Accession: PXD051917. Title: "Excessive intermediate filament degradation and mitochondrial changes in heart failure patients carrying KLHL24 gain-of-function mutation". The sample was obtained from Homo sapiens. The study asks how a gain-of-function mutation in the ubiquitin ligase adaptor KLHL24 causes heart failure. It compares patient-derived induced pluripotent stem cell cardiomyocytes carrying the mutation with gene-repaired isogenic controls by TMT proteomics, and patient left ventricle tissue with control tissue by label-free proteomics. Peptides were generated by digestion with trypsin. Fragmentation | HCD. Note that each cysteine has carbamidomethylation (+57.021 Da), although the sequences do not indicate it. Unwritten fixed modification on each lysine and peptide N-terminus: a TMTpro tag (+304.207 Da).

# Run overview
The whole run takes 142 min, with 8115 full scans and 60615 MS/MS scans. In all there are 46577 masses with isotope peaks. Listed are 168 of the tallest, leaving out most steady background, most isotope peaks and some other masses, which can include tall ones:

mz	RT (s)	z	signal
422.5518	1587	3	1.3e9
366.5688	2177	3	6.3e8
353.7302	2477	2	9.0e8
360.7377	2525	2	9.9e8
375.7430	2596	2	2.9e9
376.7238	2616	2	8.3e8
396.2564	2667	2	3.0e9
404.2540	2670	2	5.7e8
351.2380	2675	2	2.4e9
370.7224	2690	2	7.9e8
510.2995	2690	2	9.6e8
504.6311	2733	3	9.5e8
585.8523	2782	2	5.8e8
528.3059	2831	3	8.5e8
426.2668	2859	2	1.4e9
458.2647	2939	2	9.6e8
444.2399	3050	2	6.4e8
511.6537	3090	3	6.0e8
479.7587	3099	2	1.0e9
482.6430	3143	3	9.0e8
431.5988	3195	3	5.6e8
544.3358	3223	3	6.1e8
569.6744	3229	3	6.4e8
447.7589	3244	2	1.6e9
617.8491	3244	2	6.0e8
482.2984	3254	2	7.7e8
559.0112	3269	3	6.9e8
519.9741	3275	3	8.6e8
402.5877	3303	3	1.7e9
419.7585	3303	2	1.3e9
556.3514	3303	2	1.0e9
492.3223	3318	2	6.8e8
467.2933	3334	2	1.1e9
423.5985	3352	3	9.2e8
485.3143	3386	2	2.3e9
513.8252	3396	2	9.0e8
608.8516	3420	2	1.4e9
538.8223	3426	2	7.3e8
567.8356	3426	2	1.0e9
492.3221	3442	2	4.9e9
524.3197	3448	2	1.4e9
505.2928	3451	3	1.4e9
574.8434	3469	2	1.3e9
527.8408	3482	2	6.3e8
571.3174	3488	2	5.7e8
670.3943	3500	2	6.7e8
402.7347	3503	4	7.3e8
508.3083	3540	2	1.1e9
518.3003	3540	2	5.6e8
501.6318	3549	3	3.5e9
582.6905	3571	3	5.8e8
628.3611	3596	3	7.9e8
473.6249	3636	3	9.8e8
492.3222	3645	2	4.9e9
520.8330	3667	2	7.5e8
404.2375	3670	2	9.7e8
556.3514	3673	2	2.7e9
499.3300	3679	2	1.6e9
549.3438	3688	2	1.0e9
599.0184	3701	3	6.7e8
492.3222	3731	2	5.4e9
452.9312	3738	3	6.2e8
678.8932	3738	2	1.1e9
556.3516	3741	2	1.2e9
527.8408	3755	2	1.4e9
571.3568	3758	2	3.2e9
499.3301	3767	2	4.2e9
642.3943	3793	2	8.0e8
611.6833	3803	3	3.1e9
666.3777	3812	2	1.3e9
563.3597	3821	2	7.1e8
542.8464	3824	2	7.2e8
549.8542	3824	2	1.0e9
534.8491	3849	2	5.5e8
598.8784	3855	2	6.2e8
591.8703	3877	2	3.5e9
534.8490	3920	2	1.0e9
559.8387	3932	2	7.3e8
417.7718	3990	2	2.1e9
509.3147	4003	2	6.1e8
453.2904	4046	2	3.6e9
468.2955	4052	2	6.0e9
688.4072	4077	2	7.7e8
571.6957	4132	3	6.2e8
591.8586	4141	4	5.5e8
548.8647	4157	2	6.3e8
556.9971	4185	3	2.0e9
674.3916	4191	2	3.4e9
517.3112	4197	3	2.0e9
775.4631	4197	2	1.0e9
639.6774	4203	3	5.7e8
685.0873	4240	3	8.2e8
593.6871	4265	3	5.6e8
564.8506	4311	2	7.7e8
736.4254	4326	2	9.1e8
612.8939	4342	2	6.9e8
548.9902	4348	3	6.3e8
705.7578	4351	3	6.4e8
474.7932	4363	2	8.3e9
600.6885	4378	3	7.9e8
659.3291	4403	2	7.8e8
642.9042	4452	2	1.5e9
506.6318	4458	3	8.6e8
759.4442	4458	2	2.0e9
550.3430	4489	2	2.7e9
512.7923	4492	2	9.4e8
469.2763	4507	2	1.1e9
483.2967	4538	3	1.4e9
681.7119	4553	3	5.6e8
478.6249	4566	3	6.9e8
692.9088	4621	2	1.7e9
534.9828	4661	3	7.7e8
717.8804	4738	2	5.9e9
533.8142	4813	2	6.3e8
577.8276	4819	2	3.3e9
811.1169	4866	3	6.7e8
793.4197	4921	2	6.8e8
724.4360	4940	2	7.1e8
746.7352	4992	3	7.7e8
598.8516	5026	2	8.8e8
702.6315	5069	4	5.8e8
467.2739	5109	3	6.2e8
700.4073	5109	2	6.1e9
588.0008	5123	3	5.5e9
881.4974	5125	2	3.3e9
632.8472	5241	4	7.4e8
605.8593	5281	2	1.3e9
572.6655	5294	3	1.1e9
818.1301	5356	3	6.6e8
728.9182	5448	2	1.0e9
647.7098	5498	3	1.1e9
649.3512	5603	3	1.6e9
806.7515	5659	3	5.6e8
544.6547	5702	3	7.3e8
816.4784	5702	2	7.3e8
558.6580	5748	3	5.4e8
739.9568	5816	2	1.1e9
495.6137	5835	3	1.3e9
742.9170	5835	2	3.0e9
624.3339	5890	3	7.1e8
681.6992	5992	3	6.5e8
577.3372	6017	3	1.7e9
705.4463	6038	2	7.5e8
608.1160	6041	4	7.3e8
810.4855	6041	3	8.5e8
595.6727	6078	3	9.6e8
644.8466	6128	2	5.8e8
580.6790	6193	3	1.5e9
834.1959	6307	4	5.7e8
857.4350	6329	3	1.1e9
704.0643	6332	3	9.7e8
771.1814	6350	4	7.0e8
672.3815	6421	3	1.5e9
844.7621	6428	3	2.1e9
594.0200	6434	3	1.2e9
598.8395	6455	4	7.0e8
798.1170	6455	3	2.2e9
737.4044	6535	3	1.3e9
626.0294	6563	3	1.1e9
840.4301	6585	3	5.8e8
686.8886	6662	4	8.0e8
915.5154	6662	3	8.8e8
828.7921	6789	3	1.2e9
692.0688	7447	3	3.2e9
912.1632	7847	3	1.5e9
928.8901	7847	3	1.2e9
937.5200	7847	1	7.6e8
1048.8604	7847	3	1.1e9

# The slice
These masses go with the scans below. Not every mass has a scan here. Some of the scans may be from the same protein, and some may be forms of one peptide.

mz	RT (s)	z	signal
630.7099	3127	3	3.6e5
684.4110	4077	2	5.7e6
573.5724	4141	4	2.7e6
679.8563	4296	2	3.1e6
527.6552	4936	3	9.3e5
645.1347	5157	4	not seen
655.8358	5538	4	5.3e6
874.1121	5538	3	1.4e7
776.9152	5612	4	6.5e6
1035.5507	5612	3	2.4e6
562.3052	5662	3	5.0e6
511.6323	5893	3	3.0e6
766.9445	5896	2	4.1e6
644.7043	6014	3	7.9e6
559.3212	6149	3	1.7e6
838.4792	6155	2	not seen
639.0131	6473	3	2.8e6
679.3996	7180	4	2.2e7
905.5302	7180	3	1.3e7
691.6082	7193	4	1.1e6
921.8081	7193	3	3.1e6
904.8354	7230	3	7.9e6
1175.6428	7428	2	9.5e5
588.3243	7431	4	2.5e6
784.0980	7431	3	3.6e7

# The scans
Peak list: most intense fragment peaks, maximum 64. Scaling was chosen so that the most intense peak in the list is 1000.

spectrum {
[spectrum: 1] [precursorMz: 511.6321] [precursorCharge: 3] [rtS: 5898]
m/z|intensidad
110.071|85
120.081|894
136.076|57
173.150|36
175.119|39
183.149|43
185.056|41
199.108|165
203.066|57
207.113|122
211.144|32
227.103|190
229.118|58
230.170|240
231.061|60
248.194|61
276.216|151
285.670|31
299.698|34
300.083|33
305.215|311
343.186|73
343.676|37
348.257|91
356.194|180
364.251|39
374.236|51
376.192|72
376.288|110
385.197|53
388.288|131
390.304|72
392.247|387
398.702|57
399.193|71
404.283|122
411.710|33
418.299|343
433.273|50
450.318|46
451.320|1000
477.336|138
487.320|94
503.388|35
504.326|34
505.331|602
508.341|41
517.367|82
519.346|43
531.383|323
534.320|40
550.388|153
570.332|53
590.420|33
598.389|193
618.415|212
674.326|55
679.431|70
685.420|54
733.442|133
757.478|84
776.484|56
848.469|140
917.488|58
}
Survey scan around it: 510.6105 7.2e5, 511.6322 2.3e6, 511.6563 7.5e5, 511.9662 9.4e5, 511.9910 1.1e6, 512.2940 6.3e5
Interpreted peaks: [(451.320, "y1 +K"), (598.389, "y2 +F"), (299.698, "y2++"), (685.420, "y3 +S"), (392.247, "b1 +S"), (505.331, "b2 +I"), (618.415, "b3 +L"), (733.442, "b4 +D"), (848.469, "b5 +D"), (487.320, "b2-H2O"), (917.488, "b6-H2O"), (364.251, "a1"), (477.336, "a2"), (590.420, "a3"), (185.056, "internal DS-H2O"), (203.066, "internal DS"), (229.118, "internal LD"), (231.061, "internal DD"), (120.081, "imm. F"), (305.215, "tag ion")]
Best hit: SILDDSFK - near certain, 99%
Protein: Hephaestin (HEPH, Q9BQS7)

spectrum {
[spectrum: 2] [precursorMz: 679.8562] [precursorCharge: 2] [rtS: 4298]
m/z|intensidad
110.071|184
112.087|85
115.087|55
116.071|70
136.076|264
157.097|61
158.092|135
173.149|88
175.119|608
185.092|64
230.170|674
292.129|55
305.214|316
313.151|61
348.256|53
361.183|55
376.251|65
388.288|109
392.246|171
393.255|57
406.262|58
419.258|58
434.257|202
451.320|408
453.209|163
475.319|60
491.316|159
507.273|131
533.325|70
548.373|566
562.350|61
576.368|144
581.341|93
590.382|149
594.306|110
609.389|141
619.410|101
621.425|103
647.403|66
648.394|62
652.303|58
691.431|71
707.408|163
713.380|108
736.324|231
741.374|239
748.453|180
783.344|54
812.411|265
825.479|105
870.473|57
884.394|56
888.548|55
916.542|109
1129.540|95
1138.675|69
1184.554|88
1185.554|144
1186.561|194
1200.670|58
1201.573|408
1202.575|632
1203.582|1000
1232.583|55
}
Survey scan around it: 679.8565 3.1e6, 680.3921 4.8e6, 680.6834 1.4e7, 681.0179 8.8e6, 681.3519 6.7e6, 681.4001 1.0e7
Interpreted peaks: [(175.119, "y1 +R"), (361.183, "y3 +GE"), (652.303, "y5 +YQ"), (783.344, "y6 +M"), (884.394, "y7 +T"), (475.319, "b2 +GL"), (576.368, "b3 +T"), (707.408, "b4 +M"), (870.473, "b5 +Y"), (158.092, "y1-NH3"), (548.373, "a3"), (112.087, "imm. R-NH3"), (136.076, "imm. Y"), (305.214, "tag ion")]
Best hit: GLTMYQGER - near certain, 99%
Protein: Hephaestin (HEPH, Q9BQS7)
Likely co-fragmented peptide: SDSFAPK, 2+, precursor 680.39. Ions: y1 451.320, b2 507.273, b3 594.306, y3 619.410, b4 741.374, b5 812.411

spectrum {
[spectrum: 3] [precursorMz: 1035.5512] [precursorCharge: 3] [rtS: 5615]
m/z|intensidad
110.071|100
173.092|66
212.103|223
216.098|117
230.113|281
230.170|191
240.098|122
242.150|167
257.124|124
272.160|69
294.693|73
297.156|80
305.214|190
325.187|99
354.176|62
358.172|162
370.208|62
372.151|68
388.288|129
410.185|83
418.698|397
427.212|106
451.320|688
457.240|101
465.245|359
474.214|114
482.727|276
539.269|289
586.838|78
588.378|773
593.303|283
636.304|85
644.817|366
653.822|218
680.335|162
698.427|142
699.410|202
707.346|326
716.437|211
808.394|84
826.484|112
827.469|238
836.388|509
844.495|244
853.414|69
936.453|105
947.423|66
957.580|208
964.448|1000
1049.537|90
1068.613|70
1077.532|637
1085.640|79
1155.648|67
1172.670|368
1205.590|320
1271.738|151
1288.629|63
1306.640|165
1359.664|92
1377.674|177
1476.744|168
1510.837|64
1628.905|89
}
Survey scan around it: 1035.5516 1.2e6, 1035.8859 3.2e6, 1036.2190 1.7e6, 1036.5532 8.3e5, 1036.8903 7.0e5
Interpreted peaks: [(451.320, "y1 +K"), (588.378, "y2 +H"), (294.693, "y2++"), (716.437, "y3 +Q"), (844.495, "y4 +Q"), (957.580, "y5 +I"), (1085.640, "y6 +Q"), (1172.670, "y7 +S"), (586.838, "y7++"), (1271.738, "y8 +V"), (1628.905, "y11 +TQQ"), (465.245, "b1 +C"), (593.303, "b2 +Q"), (707.346, "b3 +N"), (836.388, "b4 +E"), (964.448, "b5 +Q"), (1077.532, "b6 +L"), (1205.590, "b7 +Q"), (1306.640, "b8 +T"), (1377.674, "b9 +A"), (1476.744, "b10 +V"), (698.427, "y3-H2O"), (699.410, "y3-NH3"), (826.484, "y4-H2O"), (827.469, "y4-NH3"), (1068.613, "y6-NH3"), (1155.648, "y7-NH3"), (1510.837, "y10-NH3"), (947.423, "b5-NH3"), (1288.629, "b8-H2O"), (1359.664, "b9-H2O"), (808.394, "a4"), (936.453, "a5"), (1049.537, "a6"), (173.092, "internal TA"), (212.103, "internal QT-H2O"), (216.098, "internal SQ"), (230.113, "internal QT"), (242.150, "internal QL"), (257.124, "internal QQ"), (272.160, "internal TAV"), (358.172, "internal TQQ"), (370.208, "internal QLQ"), (372.151, "internal QNE"), (457.240, "internal VTQQ"), (110.071, "imm. H"), (305.214, "tag ion")]
Best hit: CQNEQLQTAVTQQVSQIQQHK - near certain, 99%
Protein: General vesicular transport factor p115 (USO1, O60763)

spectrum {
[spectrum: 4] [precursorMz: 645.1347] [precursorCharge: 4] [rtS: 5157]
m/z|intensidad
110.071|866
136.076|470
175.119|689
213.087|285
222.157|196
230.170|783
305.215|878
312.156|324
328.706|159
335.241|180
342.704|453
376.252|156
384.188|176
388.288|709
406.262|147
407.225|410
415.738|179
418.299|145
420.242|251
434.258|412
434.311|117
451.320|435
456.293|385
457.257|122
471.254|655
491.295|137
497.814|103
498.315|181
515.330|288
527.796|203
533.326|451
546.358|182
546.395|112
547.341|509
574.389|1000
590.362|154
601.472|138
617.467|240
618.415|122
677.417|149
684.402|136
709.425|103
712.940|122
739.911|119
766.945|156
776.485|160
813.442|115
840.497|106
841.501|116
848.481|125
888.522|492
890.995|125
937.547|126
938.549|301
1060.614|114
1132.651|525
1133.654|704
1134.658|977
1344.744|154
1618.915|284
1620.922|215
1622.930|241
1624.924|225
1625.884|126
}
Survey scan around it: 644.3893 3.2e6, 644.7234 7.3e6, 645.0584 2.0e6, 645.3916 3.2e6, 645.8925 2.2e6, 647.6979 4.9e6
Interpreted peaks: [(451.320, "y1 +K"), (677.417, "y6++"), (712.940, "y7++ +A"), (434.258, "b1 +E"), (547.341, "b2 +L"), (684.402, "b3 +H"), (342.704, "b3++"), (813.442, "b4 +E"), (407.225, "b4++"), (471.254, "b5++ +Q"), (527.796, "b6++ +L"), (406.262, "a1"), (110.071, "imm. H"), (305.215, "tag ion")]
Best hit: ELHEQLVALDKQNK - near certain, 99%
Protein: Carnitine O-palmitoyltransferase 2, mitochondrial (CPT2, P23786)

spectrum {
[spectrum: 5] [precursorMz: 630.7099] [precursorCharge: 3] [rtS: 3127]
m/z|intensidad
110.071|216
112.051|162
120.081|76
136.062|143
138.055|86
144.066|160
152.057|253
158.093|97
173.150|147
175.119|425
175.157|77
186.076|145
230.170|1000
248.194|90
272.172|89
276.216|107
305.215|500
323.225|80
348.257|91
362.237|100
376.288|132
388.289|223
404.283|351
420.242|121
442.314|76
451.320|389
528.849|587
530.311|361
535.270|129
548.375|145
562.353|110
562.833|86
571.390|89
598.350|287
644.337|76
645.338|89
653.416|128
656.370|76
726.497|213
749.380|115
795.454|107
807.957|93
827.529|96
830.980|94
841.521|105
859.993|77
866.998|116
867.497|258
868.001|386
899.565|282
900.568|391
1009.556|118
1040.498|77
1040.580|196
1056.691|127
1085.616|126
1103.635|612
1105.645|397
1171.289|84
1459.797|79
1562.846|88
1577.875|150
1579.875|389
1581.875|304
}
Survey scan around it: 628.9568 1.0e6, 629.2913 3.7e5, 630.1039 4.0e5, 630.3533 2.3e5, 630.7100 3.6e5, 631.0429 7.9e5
Interpreted peaks: [(451.320, "y1 +K"), (795.454, "y4 +SEQ"), (656.370, "b6++"), (562.353, "y2-NH3"), (305.215, "tag ion")]
Best hit: KQTESEQK - very likely, 90%
Protein: Transmembrane and coiled-coil domains protein 1 (TMCC1, O94876)

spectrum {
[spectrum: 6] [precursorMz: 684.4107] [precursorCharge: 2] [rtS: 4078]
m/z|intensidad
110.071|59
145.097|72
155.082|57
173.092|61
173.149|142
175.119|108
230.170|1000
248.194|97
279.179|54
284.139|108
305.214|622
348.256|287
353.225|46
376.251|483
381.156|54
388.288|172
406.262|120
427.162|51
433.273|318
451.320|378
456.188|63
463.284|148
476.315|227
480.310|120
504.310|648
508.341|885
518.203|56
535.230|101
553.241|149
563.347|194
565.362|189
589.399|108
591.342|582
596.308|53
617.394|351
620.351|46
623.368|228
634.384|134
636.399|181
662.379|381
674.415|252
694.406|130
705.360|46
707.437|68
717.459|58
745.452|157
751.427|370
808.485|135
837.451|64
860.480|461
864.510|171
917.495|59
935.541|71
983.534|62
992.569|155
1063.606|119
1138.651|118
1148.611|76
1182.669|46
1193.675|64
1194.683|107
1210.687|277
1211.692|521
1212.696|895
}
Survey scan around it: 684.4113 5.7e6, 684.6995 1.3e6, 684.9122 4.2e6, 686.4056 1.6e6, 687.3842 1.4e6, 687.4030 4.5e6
Interpreted peaks: [(451.320, "y1 +K"), (508.341, "y2 +G"), (623.368, "y3 +D"), (694.406, "y4 +A"), (751.427, "y5 +G"), (864.510, "y6 +L"), (935.541, "y7 +A"), (992.569, "y8 +G"), (376.251, "b1 +A"), (433.273, "b2 +G"), (504.310, "b3 +A"), (617.394, "b4 +L"), (674.415, "b5 +G"), (745.452, "b6 +A"), (860.480, "b7 +D"), (917.495, "b8 +G"), (348.256, "a1"), (476.315, "a3"), (589.399, "a4"), (717.459, "a6"), (305.214, "tag ion")]
Best hit: AGALGADGK - near certain, 99%
Protein: Hephaestin (HEPH, Q9BQS7)

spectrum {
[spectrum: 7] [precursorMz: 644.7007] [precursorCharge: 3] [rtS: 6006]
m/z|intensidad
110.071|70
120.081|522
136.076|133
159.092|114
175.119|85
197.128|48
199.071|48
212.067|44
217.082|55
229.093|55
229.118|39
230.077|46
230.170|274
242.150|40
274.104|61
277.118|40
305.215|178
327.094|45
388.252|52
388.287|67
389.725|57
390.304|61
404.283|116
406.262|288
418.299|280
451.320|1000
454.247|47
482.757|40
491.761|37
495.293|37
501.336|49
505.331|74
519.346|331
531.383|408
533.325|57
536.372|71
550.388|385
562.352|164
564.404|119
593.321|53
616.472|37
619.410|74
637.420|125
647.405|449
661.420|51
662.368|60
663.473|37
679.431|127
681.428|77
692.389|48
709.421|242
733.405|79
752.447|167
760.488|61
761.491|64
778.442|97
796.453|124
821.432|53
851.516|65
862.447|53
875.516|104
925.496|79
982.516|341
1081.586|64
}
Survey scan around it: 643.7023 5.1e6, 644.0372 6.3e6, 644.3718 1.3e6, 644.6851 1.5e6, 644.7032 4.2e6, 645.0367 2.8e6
Interpreted peaks: [(451.320, "y1 +K"), (550.388, "y2 +V"), (637.420, "y3 +S"), (752.447, "y4 +D"), (851.516, "y5 +V"), (404.283, "b1 +V"), (505.331, "b2 +T"), (562.352, "b3 +G"), (709.421, "b4 +F"), (796.453, "b5 +S"), (925.496, "b6 +E"), (982.516, "b7 +G"), (1081.586, "b8 +V"), (619.410, "y3-H2O"), (778.442, "b5-H2O"), (681.428, "a4"), (199.071, "internal SE-H2O"), (217.082, "internal SE"), (274.104, "internal SEG"), (120.081, "imm. F"), (305.215, "tag ion")]
Best hit: VTGFSEGVVDSVK - near certain, 99%
Protein: Transmembrane and coiled-coil domains protein 1 (TMCC1, O94876)
Likely co-fragmented peptide: TLQLDNNFEVK, 3+, precursor 643.70. Ions: b2 519.346, b3 647.405, y3 679.431, b4 760.488, b5 875.516

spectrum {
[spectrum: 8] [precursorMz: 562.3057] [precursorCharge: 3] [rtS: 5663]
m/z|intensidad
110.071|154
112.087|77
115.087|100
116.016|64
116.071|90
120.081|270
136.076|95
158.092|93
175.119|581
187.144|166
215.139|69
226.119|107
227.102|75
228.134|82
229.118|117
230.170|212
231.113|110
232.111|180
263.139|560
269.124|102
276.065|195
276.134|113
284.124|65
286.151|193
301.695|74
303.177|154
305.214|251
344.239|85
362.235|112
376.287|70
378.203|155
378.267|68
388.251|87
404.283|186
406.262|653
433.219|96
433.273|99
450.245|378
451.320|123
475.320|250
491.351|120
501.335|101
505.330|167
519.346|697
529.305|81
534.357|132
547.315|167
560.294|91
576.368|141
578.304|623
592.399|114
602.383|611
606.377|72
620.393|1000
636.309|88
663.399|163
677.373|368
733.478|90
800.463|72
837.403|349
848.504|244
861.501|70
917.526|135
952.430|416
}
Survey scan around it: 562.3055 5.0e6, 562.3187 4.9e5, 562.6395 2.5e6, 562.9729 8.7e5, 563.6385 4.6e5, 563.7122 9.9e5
Interpreted peaks: [(175.119, "y1 +R"), (303.177, "y2 +Q"), (450.245, "y3 +F"), (578.304, "y4 +Q"), (677.373, "y5 +V"), (837.403, "y6 +C"), (952.430, "y7 +D"), (406.262, "b1 +T"), (519.346, "b2 +L"), (620.393, "b3 +T"), (733.478, "b4 +I"), (848.504, "b5 +D"), (158.092, "y1-NH3"), (286.151, "y2-NH3"), (433.219, "y3-NH3"), (560.294, "y4-H2O"), (501.335, "b2-H2O"), (602.383, "b3-H2O"), (378.267, "a1"), (491.351, "a2"), (592.399, "a3"), (187.144, "internal LT-CO"), (215.139, "internal LT"), (228.134, "internal VQ"), (229.118, "internal ID"), (276.065, "internal DC"), (276.134, "internal QF"), (112.087, "imm. R-NH3"), (120.081, "imm. F"), (305.214, "tag ion")]
Best hit: TLTIDCVQFQR - near certain, 99%
Protein: Carnitine O-palmitoyltransferase 2, mitochondrial (CPT2, P23786)

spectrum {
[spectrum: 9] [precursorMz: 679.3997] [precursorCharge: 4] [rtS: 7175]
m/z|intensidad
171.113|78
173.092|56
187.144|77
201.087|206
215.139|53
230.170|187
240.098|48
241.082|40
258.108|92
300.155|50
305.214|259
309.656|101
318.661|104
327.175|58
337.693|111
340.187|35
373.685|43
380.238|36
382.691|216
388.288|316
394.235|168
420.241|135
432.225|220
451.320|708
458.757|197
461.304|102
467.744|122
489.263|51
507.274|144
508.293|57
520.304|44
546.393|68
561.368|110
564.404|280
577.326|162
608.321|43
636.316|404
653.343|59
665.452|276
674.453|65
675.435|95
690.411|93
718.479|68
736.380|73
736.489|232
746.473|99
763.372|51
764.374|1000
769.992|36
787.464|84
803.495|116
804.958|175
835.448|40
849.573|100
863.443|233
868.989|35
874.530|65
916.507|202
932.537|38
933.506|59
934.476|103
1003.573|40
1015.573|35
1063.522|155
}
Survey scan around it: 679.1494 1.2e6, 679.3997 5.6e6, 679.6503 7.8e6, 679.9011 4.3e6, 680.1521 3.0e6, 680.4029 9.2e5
Interpreted peaks: [(451.320, "y1 +K"), (564.404, "y2 +L"), (665.452, "y3 +T"), (736.489, "y4 +A"), (849.573, "y5 +L"), (769.992, "y8++ +KQE"), (420.241, "b1 +D"), (507.274, "b2 +S"), (636.316, "b3 +E"), (764.374, "b4 +Q"), (863.443, "b5 +V"), (934.476, "b6 +A"), (1063.522, "b7 +E"), (804.958, "b9++ +LK"), (868.989, "b10++ +Q"), (933.506, "b11++ +E"), (546.393, "y2-H2O"), (718.479, "y4-H2O"), (489.263, "b2-H2O"), (608.321, "a3"), (736.380, "a4"), (835.448, "a5"), (171.113, "internal VA"), (173.092, "internal AT"), (187.144, "internal TL-CO"), (201.087, "internal AE"), (215.139, "internal TL"), (240.098, "internal EQ-H2O"), (258.108, "internal EQ"), (300.155, "internal VAE"), (561.368, "internal KQ"), (674.453, "internal LKQ"), (675.435, "internal ELK"), (690.411, "internal KQE"), (746.473, "internal AELK"), (803.495, "internal ELKQ"), (305.214, "tag ion")]
Best hit: DSEQVAELKQELATLK - near certain, 99%
Protein: General vesicular transport factor p115 (USO1, O60763)

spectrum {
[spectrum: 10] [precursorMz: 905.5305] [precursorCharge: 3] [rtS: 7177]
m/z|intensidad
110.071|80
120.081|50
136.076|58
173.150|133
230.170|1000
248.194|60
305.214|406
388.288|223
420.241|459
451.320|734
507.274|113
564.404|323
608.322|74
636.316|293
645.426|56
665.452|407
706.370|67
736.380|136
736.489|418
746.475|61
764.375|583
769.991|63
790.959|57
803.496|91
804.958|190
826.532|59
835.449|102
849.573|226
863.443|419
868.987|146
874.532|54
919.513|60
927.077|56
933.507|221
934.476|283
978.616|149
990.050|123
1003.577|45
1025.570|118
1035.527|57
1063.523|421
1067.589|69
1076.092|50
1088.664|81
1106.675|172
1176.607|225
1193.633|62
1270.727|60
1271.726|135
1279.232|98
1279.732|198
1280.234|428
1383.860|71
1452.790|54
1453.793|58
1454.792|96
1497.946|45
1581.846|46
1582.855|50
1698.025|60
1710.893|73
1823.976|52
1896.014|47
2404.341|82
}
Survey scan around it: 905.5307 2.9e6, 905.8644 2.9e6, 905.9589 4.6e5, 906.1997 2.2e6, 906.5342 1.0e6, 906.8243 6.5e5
The same neutral mass as scan 9, at another charge and at about the same time. The peaks in common include that scan's b10++, b11++, y1, y2, y3, y4, y5 and y8++.
Interpreted peaks: [(451.320, "y1 +K"), (564.404, "y2 +L"), (665.452, "y3 +T"), (736.489, "y4 +A"), (849.573, "y5 +L"), (978.616, "y6 +E"), (1106.675, "y7 +Q"), (769.991, "y8++ +K"), (826.532, "y9++ +L"), (420.241, "b1 +D"), (507.274, "b2 +S"), (636.316, "b3 +E"), (764.375, "b4 +Q"), (863.443, "b5 +V"), (934.476, "b6 +A"), (1063.523, "b7 +E"), (1176.607, "b8 +L"), (804.958, "b9++ +K"), (868.987, "b10++ +Q"), (933.507, "b11++ +E"), (990.050, "b12++ +L"), (1025.570, "b13++ +A"), (1076.092, "b14++ +T"), (1088.664, "y7-H2O"), (1067.589, "b14-NH3++"), (608.322, "a3"), (736.380, "a4"), (835.449, "a5"), (1035.527, "a7"), (746.475, "internal AELK"), (803.496, "internal ELKQ"), (305.214, "tag ion")]
Best hit: DSEQVAELKQELATLK - near certain, 99%
Protein: General vesicular transport factor p115 (USO1, O60763)

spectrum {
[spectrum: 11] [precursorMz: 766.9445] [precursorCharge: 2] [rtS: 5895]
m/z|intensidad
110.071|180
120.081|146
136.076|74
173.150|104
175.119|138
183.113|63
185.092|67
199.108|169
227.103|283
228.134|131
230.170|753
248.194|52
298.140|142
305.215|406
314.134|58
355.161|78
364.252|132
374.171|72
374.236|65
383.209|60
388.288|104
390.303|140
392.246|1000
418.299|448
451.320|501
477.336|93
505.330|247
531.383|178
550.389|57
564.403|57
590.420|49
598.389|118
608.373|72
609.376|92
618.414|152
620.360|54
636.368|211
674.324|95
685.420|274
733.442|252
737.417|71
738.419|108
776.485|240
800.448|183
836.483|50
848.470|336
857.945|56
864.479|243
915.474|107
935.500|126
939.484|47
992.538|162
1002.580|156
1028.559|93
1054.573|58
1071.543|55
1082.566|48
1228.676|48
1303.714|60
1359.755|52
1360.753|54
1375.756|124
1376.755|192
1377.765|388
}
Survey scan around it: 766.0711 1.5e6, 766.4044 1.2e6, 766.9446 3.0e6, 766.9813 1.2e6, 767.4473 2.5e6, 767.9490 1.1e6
The same neutral mass as scan 1, in a different charge state and at about the same time. Shared peaks include that scan's b1, b2, b3, b4, b5, y1, y2 and y3.
Interpreted peaks: [(451.320, "y1 +K"), (598.389, "y2 +F"), (685.420, "y3 +S"), (800.448, "y4 +D"), (915.474, "y5 +D"), (1028.559, "y6 +L"), (392.246, "b1 +S"), (505.330, "b2 +I"), (618.414, "b3 +L"), (733.442, "b4 +D"), (848.470, "b5 +D"), (935.500, "b6 +S"), (1082.566, "b7 +F"), (364.252, "a1"), (477.336, "a2"), (590.420, "a3"), (1054.573, "a7"), (120.081, "imm. F"), (305.215, "tag ion")]
Best hit: SILDDSFK - near certain, 99%
Protein: Hephaestin (HEPH, Q9BQS7)

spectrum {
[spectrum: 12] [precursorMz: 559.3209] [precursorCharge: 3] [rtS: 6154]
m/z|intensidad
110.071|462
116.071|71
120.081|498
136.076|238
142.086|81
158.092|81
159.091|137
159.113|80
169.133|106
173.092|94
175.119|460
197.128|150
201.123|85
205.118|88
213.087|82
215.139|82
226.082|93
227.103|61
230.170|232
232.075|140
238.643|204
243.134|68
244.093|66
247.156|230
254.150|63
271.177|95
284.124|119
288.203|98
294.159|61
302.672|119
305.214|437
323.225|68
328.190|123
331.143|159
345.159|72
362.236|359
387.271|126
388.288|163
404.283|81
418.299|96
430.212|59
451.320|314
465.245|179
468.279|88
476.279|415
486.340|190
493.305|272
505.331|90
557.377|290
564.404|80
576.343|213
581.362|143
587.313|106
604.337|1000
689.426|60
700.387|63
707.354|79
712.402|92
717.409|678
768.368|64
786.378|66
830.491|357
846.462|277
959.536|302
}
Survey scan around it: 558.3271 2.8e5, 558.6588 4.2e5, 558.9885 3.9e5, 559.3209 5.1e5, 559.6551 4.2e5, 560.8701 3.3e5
Interpreted peaks: [(175.119, "y1 +R"), (288.203, "y2 +L"), (387.271, "y3 +V"), (486.340, "y4 +V"), (557.377, "y5 +A"), (830.491, "y7 +IC"), (362.236, "b1 +G"), (476.279, "b2 +N"), (604.337, "b3 +Q"), (846.462, "b5 +LE"), (158.092, "y1-NH3"), (271.177, "y2-NH3"), (587.313, "b3-NH3"), (576.343, "a3"), (215.139, "internal LE-CO"), (232.075, "internal CA"), (243.134, "internal LE"), (331.143, "internal CAV"), (345.159, "internal ICA"), (430.212, "internal CAVV"), (305.214, "tag ion")]
Best hit: GNQLEICAVVLR - near certain, 99%
Protein: Small ribosomal subunit protein uS3m (MRPS24, Q96EL2)

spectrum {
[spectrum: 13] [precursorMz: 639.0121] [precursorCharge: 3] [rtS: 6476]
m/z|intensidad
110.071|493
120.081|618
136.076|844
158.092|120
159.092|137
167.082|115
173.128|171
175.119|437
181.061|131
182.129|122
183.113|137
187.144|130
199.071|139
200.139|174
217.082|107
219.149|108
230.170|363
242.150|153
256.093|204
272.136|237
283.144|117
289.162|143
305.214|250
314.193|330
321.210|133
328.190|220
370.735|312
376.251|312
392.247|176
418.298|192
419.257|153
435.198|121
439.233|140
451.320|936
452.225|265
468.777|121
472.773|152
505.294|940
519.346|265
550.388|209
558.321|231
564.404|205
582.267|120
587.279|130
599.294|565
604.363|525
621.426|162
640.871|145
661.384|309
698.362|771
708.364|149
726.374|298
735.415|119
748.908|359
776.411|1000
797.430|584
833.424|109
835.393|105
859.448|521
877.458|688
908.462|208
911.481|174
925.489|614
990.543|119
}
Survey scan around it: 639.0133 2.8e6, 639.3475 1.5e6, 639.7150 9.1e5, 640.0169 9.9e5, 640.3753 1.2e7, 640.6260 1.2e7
Interpreted peaks: [(175.119, "y1 +R"), (289.162, "y2 +N"), (452.225, "y3 +Y"), (599.294, "y4 +F"), (698.362, "y5 +V"), (797.430, "y6 +V"), (925.489, "y7 +Q"), (376.251, "b1 +A"), (505.294, "b2 +E"), (604.363, "b3 +V"), (661.384, "b4 +G"), (776.411, "b5 +D"), (877.458, "b6 +T"), (990.543, "b7 +I"), (158.092, "y1-NH3"), (272.136, "y2-NH3"), (435.198, "y3-NH3"), (582.267, "y4-NH3"), (908.462, "y7-NH3"), (859.448, "b6-H2O"), (199.071, "internal DT-H2O"), (217.082, "internal DT"), (242.150, "internal IQ"), (120.081, "imm. F"), (136.076, "imm. Y"), (305.214, "tag ion")]
Best hit: AEVGDTIQVVFYNR - near certain, 99%
Protein: Hephaestin (HEPH, Q9BQS7)

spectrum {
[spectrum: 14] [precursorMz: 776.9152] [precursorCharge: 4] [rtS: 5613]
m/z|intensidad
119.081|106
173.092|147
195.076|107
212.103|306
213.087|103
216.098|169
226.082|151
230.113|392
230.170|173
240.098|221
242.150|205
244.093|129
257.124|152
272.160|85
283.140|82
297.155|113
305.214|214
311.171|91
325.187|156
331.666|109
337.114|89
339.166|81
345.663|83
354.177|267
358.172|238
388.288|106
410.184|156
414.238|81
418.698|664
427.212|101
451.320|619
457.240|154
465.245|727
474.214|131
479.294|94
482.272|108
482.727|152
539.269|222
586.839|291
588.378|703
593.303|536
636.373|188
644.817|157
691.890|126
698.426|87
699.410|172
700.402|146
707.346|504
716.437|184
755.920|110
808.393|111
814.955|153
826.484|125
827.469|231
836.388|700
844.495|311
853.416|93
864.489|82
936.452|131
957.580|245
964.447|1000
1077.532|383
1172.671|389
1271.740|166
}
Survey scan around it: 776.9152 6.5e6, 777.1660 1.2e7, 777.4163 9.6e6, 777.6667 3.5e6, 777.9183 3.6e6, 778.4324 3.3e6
The same neutral mass as scan 3, at another charge and at about the same time. Recurring here: that scan's y1, y2, y3, y4, y5, y7, y7++ and y8.
Interpreted peaks: [(451.320, "y1 +K"), (588.378, "y2 +H"), (716.437, "y3 +Q"), (844.495, "y4 +Q"), (957.580, "y5 +I"), (479.294, "y5++"), (1172.671, "y7 +SQ"), (586.839, "y7++"), (1271.740, "y8 +V"), (636.373, "y8++"), (700.402, "y9++ +Q"), (814.955, "y11++ +TQ"), (864.489, "y12++ +V"), (465.245, "b1 +C"), (593.303, "b2 +Q"), (707.346, "b3 +N"), (836.388, "b4 +E"), (964.447, "b5 +Q"), (1077.532, "b6 +L"), (698.426, "y3-H2O"), (699.410, "y3-NH3"), (826.484, "y4-H2O"), (827.469, "y4-NH3"), (414.238, "y4-NH3++"), (691.890, "y9-NH3++"), (755.920, "y10-NH3++"), (808.393, "a4"), (936.452, "a5"), (173.092, "internal TA"), (212.103, "internal QT-H2O"), (216.098, "internal SQ"), (226.082, "internal NE-H2O"), (230.113, "internal QT"), (242.150, "internal QL"), (244.093, "internal NE"), (257.124, "internal QQ"), (272.160, "internal TAV"), (358.172, "internal TQQ"), (457.240, "internal VTQQ"), (305.214, "tag ion")]
Best hit: CQNEQLQTAVTQQVSQIQQHK - near certain, 99%
Protein: General vesicular transport factor p115 (USO1, O60763)

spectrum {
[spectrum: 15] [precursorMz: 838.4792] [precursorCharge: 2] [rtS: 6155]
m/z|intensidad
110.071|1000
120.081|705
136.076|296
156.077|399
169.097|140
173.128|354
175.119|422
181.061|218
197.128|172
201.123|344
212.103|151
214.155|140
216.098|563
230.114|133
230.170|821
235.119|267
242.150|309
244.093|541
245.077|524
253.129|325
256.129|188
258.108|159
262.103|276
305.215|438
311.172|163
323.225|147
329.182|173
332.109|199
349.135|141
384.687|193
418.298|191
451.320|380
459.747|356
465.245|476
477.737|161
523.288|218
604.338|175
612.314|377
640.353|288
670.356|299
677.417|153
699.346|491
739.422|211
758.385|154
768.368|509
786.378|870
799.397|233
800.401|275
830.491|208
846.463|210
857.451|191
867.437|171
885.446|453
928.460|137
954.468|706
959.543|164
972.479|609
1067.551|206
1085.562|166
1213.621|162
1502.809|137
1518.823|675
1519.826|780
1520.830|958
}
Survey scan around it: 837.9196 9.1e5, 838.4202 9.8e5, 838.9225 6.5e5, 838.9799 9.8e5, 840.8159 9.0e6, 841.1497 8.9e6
Same neutral mass as scan 12, in a different charge state and at about the same time. Shared peaks include scan 12's b3, b5, y1 and y7.
Interpreted peaks: [(175.119, "y1 +R"), (830.491, "y7"), (604.338, "b3 +GNQ"), (846.463, "b5 +LE"), (959.543, "b6 +I"), (305.215, "tag ion")]
Best hit: GNQLEICAVVLR - very likely, 90%
Protein: Small ribosomal subunit protein uS3m (MRPS24, Q96EL2)
Likely co-fragmented peptide: CFSSVSLQLSQD, 2+, precursor 837.92. Ions: y2 262.103, y3 349.135, b2 612.314, b3 699.346, b4 786.378, b5 885.446, b6 972.479, b7 1085.562, b8 1213.621

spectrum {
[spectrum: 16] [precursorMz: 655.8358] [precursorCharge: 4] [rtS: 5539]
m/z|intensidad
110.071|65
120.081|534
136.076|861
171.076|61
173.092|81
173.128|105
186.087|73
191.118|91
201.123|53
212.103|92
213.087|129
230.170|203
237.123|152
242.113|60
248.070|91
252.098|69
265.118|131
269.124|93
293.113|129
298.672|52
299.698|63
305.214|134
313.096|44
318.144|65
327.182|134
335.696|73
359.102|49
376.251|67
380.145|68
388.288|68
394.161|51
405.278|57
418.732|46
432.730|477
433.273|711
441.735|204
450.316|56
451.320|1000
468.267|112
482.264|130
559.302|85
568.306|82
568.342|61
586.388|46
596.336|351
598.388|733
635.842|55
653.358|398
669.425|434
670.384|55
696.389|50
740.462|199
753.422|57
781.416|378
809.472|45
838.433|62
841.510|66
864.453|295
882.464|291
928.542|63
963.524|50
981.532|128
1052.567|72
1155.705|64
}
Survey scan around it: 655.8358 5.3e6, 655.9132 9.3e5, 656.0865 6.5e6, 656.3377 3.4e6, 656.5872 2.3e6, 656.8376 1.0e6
Interpreted peaks: [(451.320, "y1 +K"), (598.388, "y2 +F"), (299.698, "y2++"), (669.425, "y3 +A"), (740.462, "y4 +A"), (841.510, "y5 +T"), (928.542, "y6 +S"), (433.273, "b1 +Q"), (596.336, "b2 +Y"), (653.358, "b3 +G"), (781.416, "b4 +Q"), (882.464, "b5 +T"), (981.532, "b6 +V"), (1052.567, "b7 +A"), (864.453, "b5-H2O"), (963.524, "b6-H2O"), (405.278, "a1"), (568.342, "a2"), (753.422, "a4"), (173.092, "internal AT"), (173.128, "internal TV-CO"), (186.087, "internal GQ"), (201.123, "internal TV"), (237.123, "internal TY-CO"), (248.070, "internal SC"), (265.118, "internal TY"), (293.113, "internal YE"), (380.145, "internal YES"), (394.161, "internal TYE"), (120.081, "imm. F"), (136.076, "imm. Y"), (305.214, "tag ion")]
Best hit: QYGQTVATYESCSTAAFK - near certain, 99%
Protein: Carnitine O-palmitoyltransferase 2, mitochondrial (CPT2, P23786)

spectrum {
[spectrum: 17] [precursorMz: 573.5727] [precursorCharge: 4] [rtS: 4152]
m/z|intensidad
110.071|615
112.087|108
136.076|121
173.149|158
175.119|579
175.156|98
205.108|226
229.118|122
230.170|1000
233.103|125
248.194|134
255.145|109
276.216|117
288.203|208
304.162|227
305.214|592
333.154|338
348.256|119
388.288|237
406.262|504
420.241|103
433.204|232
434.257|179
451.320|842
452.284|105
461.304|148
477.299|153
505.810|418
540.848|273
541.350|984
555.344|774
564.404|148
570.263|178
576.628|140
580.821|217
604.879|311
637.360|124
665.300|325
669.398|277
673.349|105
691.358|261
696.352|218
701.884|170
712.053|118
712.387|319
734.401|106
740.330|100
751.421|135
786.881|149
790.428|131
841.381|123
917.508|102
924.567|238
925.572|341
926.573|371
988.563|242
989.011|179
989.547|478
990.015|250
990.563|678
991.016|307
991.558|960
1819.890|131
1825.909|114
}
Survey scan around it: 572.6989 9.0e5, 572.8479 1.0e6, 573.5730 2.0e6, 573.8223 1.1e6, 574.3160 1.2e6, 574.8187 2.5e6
Interpreted peaks: -
Best hit: unassigned

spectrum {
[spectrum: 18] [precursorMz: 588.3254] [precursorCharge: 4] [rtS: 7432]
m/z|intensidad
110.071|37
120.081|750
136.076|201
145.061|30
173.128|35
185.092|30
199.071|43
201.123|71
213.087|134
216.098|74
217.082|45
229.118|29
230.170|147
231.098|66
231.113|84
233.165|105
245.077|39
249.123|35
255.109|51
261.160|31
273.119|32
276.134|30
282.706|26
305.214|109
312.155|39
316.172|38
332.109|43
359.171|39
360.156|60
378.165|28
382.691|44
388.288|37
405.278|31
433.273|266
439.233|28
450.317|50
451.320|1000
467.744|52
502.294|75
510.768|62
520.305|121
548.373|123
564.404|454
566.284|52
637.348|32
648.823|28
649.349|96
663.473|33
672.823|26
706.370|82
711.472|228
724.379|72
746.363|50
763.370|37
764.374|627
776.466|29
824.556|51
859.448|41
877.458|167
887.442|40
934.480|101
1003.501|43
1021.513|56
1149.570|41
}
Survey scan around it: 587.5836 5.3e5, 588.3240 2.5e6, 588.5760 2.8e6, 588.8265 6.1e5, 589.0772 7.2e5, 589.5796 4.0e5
Interpreted peaks: [(451.320, "y1 +K"), (564.404, "y2 +I"), (282.706, "y2++"), (711.472, "y3 +F"), (824.556, "y4 +I"), (433.273, "b1 +Q"), (520.305, "b2 +S"), (649.349, "b3 +E"), (764.374, "b4 +D"), (877.458, "b5 +L"), (934.480, "b6 +G"), (1021.513, "b7 +S"), (1149.570, "b8 +Q"), (502.294, "b2-H2O"), (746.363, "b4-H2O"), (859.448, "b5-H2O"), (1003.501, "b7-H2O"), (405.278, "a1"), (145.061, "internal GS"), (199.071, "internal SE-H2O"), (201.123, "internal DL-CO"), (213.087, "internal TE-H2O"), (216.098, "internal SQ"), (217.082, "internal SE"), (229.118, "internal DL"), (231.098, "internal TE"), (231.113, "internal FT-H2O"), (233.165, "internal IF-CO"), (245.077, "internal ED"), (249.123, "internal FT"), (255.109, "internal GSQ-H2O"), (261.160, "internal IF"), (273.119, "internal GSQ"), (276.134, "internal QF"), (332.109, "internal SED"), (360.156, "internal FTE-H2O"), (378.165, "internal FTE"), (120.081, "imm. F"), (305.214, "tag ion")]
Best hit: QSEDLGSQFTEIFIK - near certain, 99%
Protein: General vesicular transport factor p115 (USO1, O60763)

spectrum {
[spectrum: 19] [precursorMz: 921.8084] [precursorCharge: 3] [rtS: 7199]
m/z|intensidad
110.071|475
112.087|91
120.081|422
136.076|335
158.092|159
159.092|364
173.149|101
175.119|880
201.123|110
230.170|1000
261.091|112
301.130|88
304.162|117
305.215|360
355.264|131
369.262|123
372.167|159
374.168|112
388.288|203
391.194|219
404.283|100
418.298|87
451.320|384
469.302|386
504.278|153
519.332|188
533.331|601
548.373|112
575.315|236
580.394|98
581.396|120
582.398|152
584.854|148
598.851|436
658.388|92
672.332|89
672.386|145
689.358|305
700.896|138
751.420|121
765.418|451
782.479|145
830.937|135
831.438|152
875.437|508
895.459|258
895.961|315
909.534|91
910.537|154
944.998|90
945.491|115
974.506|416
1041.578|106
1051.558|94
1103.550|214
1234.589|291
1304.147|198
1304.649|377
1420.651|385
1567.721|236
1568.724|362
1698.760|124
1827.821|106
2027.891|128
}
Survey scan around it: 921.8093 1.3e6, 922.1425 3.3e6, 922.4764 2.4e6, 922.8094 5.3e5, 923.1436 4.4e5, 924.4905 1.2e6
Interpreted peaks: [(175.119, "y1 +R"), (304.162, "y2 +E"), (391.194, "y3 +S"), (504.278, "y4 +I"), (575.315, "y5 +A"), (689.358, "y6 +N"), (875.437, "y7 +W"), (974.506, "y8 +V"), (1103.550, "y9 +E"), (1234.589, "y10 +M"), (1420.651, "y12 +GE"), (1567.721, "y13 +F"), (1698.760, "y14 +M"), (369.262, "b1++ +K"), (469.302, "b3++ +AE"), (533.331, "b4++ +Q"), (598.851, "b5++ +M"), (672.386, "b6++ +F"), (700.896, "b7++ +G"), (765.418, "b8++ +E"), (830.937, "b9++ +M"), (895.459, "b10++ +E"), (944.998, "b11++ +V"), (158.092, "y1-NH3"), (374.168, "y3-NH3"), (672.332, "y6-NH3"), (201.123, "internal IS"), (261.091, "internal EM"), (301.130, "internal WN"), (372.167, "internal WNA"), (112.087, "imm. R-NH3"), (120.081, "imm. F"), (159.092, "imm. W"), (305.215, "tag ion"), (831.438, "b9++ M+1"), (895.961, "b10++ M+1"), (945.491, "b11++ M+1"), (1568.724, "y13 M+1")]
Best hit: KAEQMFGEMEVWNAISER - near certain, 99%
Protein: Pre-mRNA-processing factor 40 homolog A (PRPF40A, O75400)

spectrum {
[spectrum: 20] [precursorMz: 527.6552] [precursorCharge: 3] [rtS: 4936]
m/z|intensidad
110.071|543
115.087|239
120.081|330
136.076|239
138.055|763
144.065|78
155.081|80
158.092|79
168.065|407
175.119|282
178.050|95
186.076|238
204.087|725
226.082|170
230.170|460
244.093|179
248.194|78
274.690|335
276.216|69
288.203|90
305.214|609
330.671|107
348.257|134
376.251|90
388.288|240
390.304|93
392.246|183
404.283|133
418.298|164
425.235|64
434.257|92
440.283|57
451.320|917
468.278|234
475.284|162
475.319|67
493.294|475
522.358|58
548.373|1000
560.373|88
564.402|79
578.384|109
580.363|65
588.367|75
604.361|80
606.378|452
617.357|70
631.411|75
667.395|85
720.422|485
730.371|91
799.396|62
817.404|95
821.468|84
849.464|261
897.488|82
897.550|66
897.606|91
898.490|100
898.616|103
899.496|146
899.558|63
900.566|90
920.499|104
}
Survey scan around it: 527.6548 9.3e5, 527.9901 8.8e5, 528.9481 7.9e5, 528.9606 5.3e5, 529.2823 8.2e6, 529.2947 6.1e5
Interpreted peaks: [(451.320, "y1 +K"), (548.373, "y2 +P"), (274.690, "y2++"), (392.246, "b1 +S"), (493.294, "b2 +T"), (606.378, "b3 +I"), (720.422, "b4 +N"), (849.464, "b5 +E"), (920.499, "b6 +A"), (475.284, "b2-H2O"), (588.367, "b3-H2O"), (578.384, "a3"), (821.468, "a5"), (305.214, "tag ion")]
Best hit: STINEALPK - near certain, 99%
Protein: RalBP1-associated Eps domain-containing protein 2 (REPS2, Q8NFH8)

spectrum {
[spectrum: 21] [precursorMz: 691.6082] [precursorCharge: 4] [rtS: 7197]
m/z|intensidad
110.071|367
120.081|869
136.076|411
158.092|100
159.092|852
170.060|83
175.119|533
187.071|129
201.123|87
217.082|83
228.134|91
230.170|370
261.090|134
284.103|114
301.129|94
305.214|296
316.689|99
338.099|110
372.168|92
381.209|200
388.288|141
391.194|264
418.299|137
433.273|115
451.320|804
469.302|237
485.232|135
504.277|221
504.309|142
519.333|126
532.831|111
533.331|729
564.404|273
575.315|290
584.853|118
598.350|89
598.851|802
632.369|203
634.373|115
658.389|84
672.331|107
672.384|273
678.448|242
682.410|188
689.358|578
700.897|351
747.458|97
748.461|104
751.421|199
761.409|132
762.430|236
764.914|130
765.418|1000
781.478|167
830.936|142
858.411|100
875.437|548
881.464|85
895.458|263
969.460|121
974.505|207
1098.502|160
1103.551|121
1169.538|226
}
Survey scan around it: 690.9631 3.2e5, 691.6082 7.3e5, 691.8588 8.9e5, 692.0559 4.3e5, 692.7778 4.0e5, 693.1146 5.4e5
The same neutral mass as scan 19, in a different charge state and at about the same time. Shared peaks include that scan's y1, y3, y4, y5, y6, y7, y8 and y9.
Interpreted peaks: [(175.119, "y1 +R"), (391.194, "y3 +SE"), (504.277, "y4 +I"), (575.315, "y5 +A"), (689.358, "y6 +N"), (875.437, "y7 +W"), (974.505, "y8 +V"), (1103.551, "y9 +E"), (469.302, "b3++ +KAE"), (533.331, "b4++ +Q"), (598.851, "b5++ +M"), (672.384, "b6++ +F"), (700.897, "b7++ +G"), (765.418, "b8++ +E"), (830.936, "b9++ +M"), (895.458, "b10++ +E"), (158.092, "y1-NH3"), (672.331, "y6-NH3"), (858.411, "y7-NH3"), (187.071, "internal GE"), (201.123, "internal IS"), (217.082, "internal SE"), (261.090, "internal EM"), (301.129, "internal WN"), (372.168, "internal WNA"), (120.081, "imm. F"), (159.092, "imm. W"), (305.214, "tag ion")]
Best hit: KAEQMFGEMEVWNAISER - near certain, 99%
Protein: Pre-mRNA-processing factor 40 homolog A (PRPF40A, O75400)

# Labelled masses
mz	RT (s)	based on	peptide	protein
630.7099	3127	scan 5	KQTESEQK	TMCC1
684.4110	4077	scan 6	AGALGADGK	HEPH
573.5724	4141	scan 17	unknown	-
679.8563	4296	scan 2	GLTMYQGER	HEPH
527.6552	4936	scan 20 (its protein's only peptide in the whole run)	STINEALPK	REPS2 (rests on one peptide)
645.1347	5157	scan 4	ELHEQLVALDKQNK	CPT2
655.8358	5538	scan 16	QYGQTVATYESCSTAAFK	CPT2
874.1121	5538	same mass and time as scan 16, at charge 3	QYGQTVATYESCSTAAFK	CPT2
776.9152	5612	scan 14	CQNEQLQTAVTQQVSQIQQHK	USO1
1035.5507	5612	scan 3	CQNEQLQTAVTQQVSQIQQHK	USO1
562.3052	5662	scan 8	TLTIDCVQFQR	CPT2
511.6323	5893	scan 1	SILDDSFK	HEPH
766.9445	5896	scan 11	SILDDSFK	HEPH
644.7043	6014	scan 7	VTGFSEGVVDSVK	TMCC1
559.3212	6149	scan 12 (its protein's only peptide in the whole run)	GNQLEICAVVLR	MRPS24 (rests on one peptide)
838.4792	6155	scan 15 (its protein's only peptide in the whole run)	GNQLEICAVVLR	MRPS24 (rests on one peptide)
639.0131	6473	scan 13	AEVGDTIQVVFYNR	HEPH
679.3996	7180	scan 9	DSEQVAELKQELATLK	USO1
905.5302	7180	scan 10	DSEQVAELKQELATLK	USO1
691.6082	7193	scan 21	KAEQMFGEMEVWNAISER	PRPF40A
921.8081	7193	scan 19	KAEQMFGEMEVWNAISER	PRPF40A
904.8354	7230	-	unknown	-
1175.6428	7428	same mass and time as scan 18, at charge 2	QSEDLGSQFTEIFIK	USO1
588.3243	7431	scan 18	QSEDLGSQFTEIFIK	USO1
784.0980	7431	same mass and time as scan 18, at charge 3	QSEDLGSQFTEIFIK	USO1

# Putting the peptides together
- Scans 1, 2, 6, 11 and 13: 4 peptides of Hephaestin (HEPH, Q9BQS7). These scans cover residues 462-475, 562-570, 977-985 and 1145-1152 of its 1158 residues.
- Scans 3, 9, 10, 14 and 18: 3 peptides of General vesicular transport factor p115 (USO1, O60763). These scans cover residues 105-119, 678-698 and 783-798 of its 962 residues.
- Scans 4, 8 and 16: 3 peptides of Carnitine O-palmitoyltransferase 2, mitochondrial (CPT2, P23786). These scans cover residues 94-107, 440-450 and 478-495 of its 658 residues.
- Scans 5 and 7: 2 peptides of Transmembrane and coiled-coil domains protein 1 (TMCC1, O94876). These scans cover residues 26-33 and 336-348 of its 653 residues.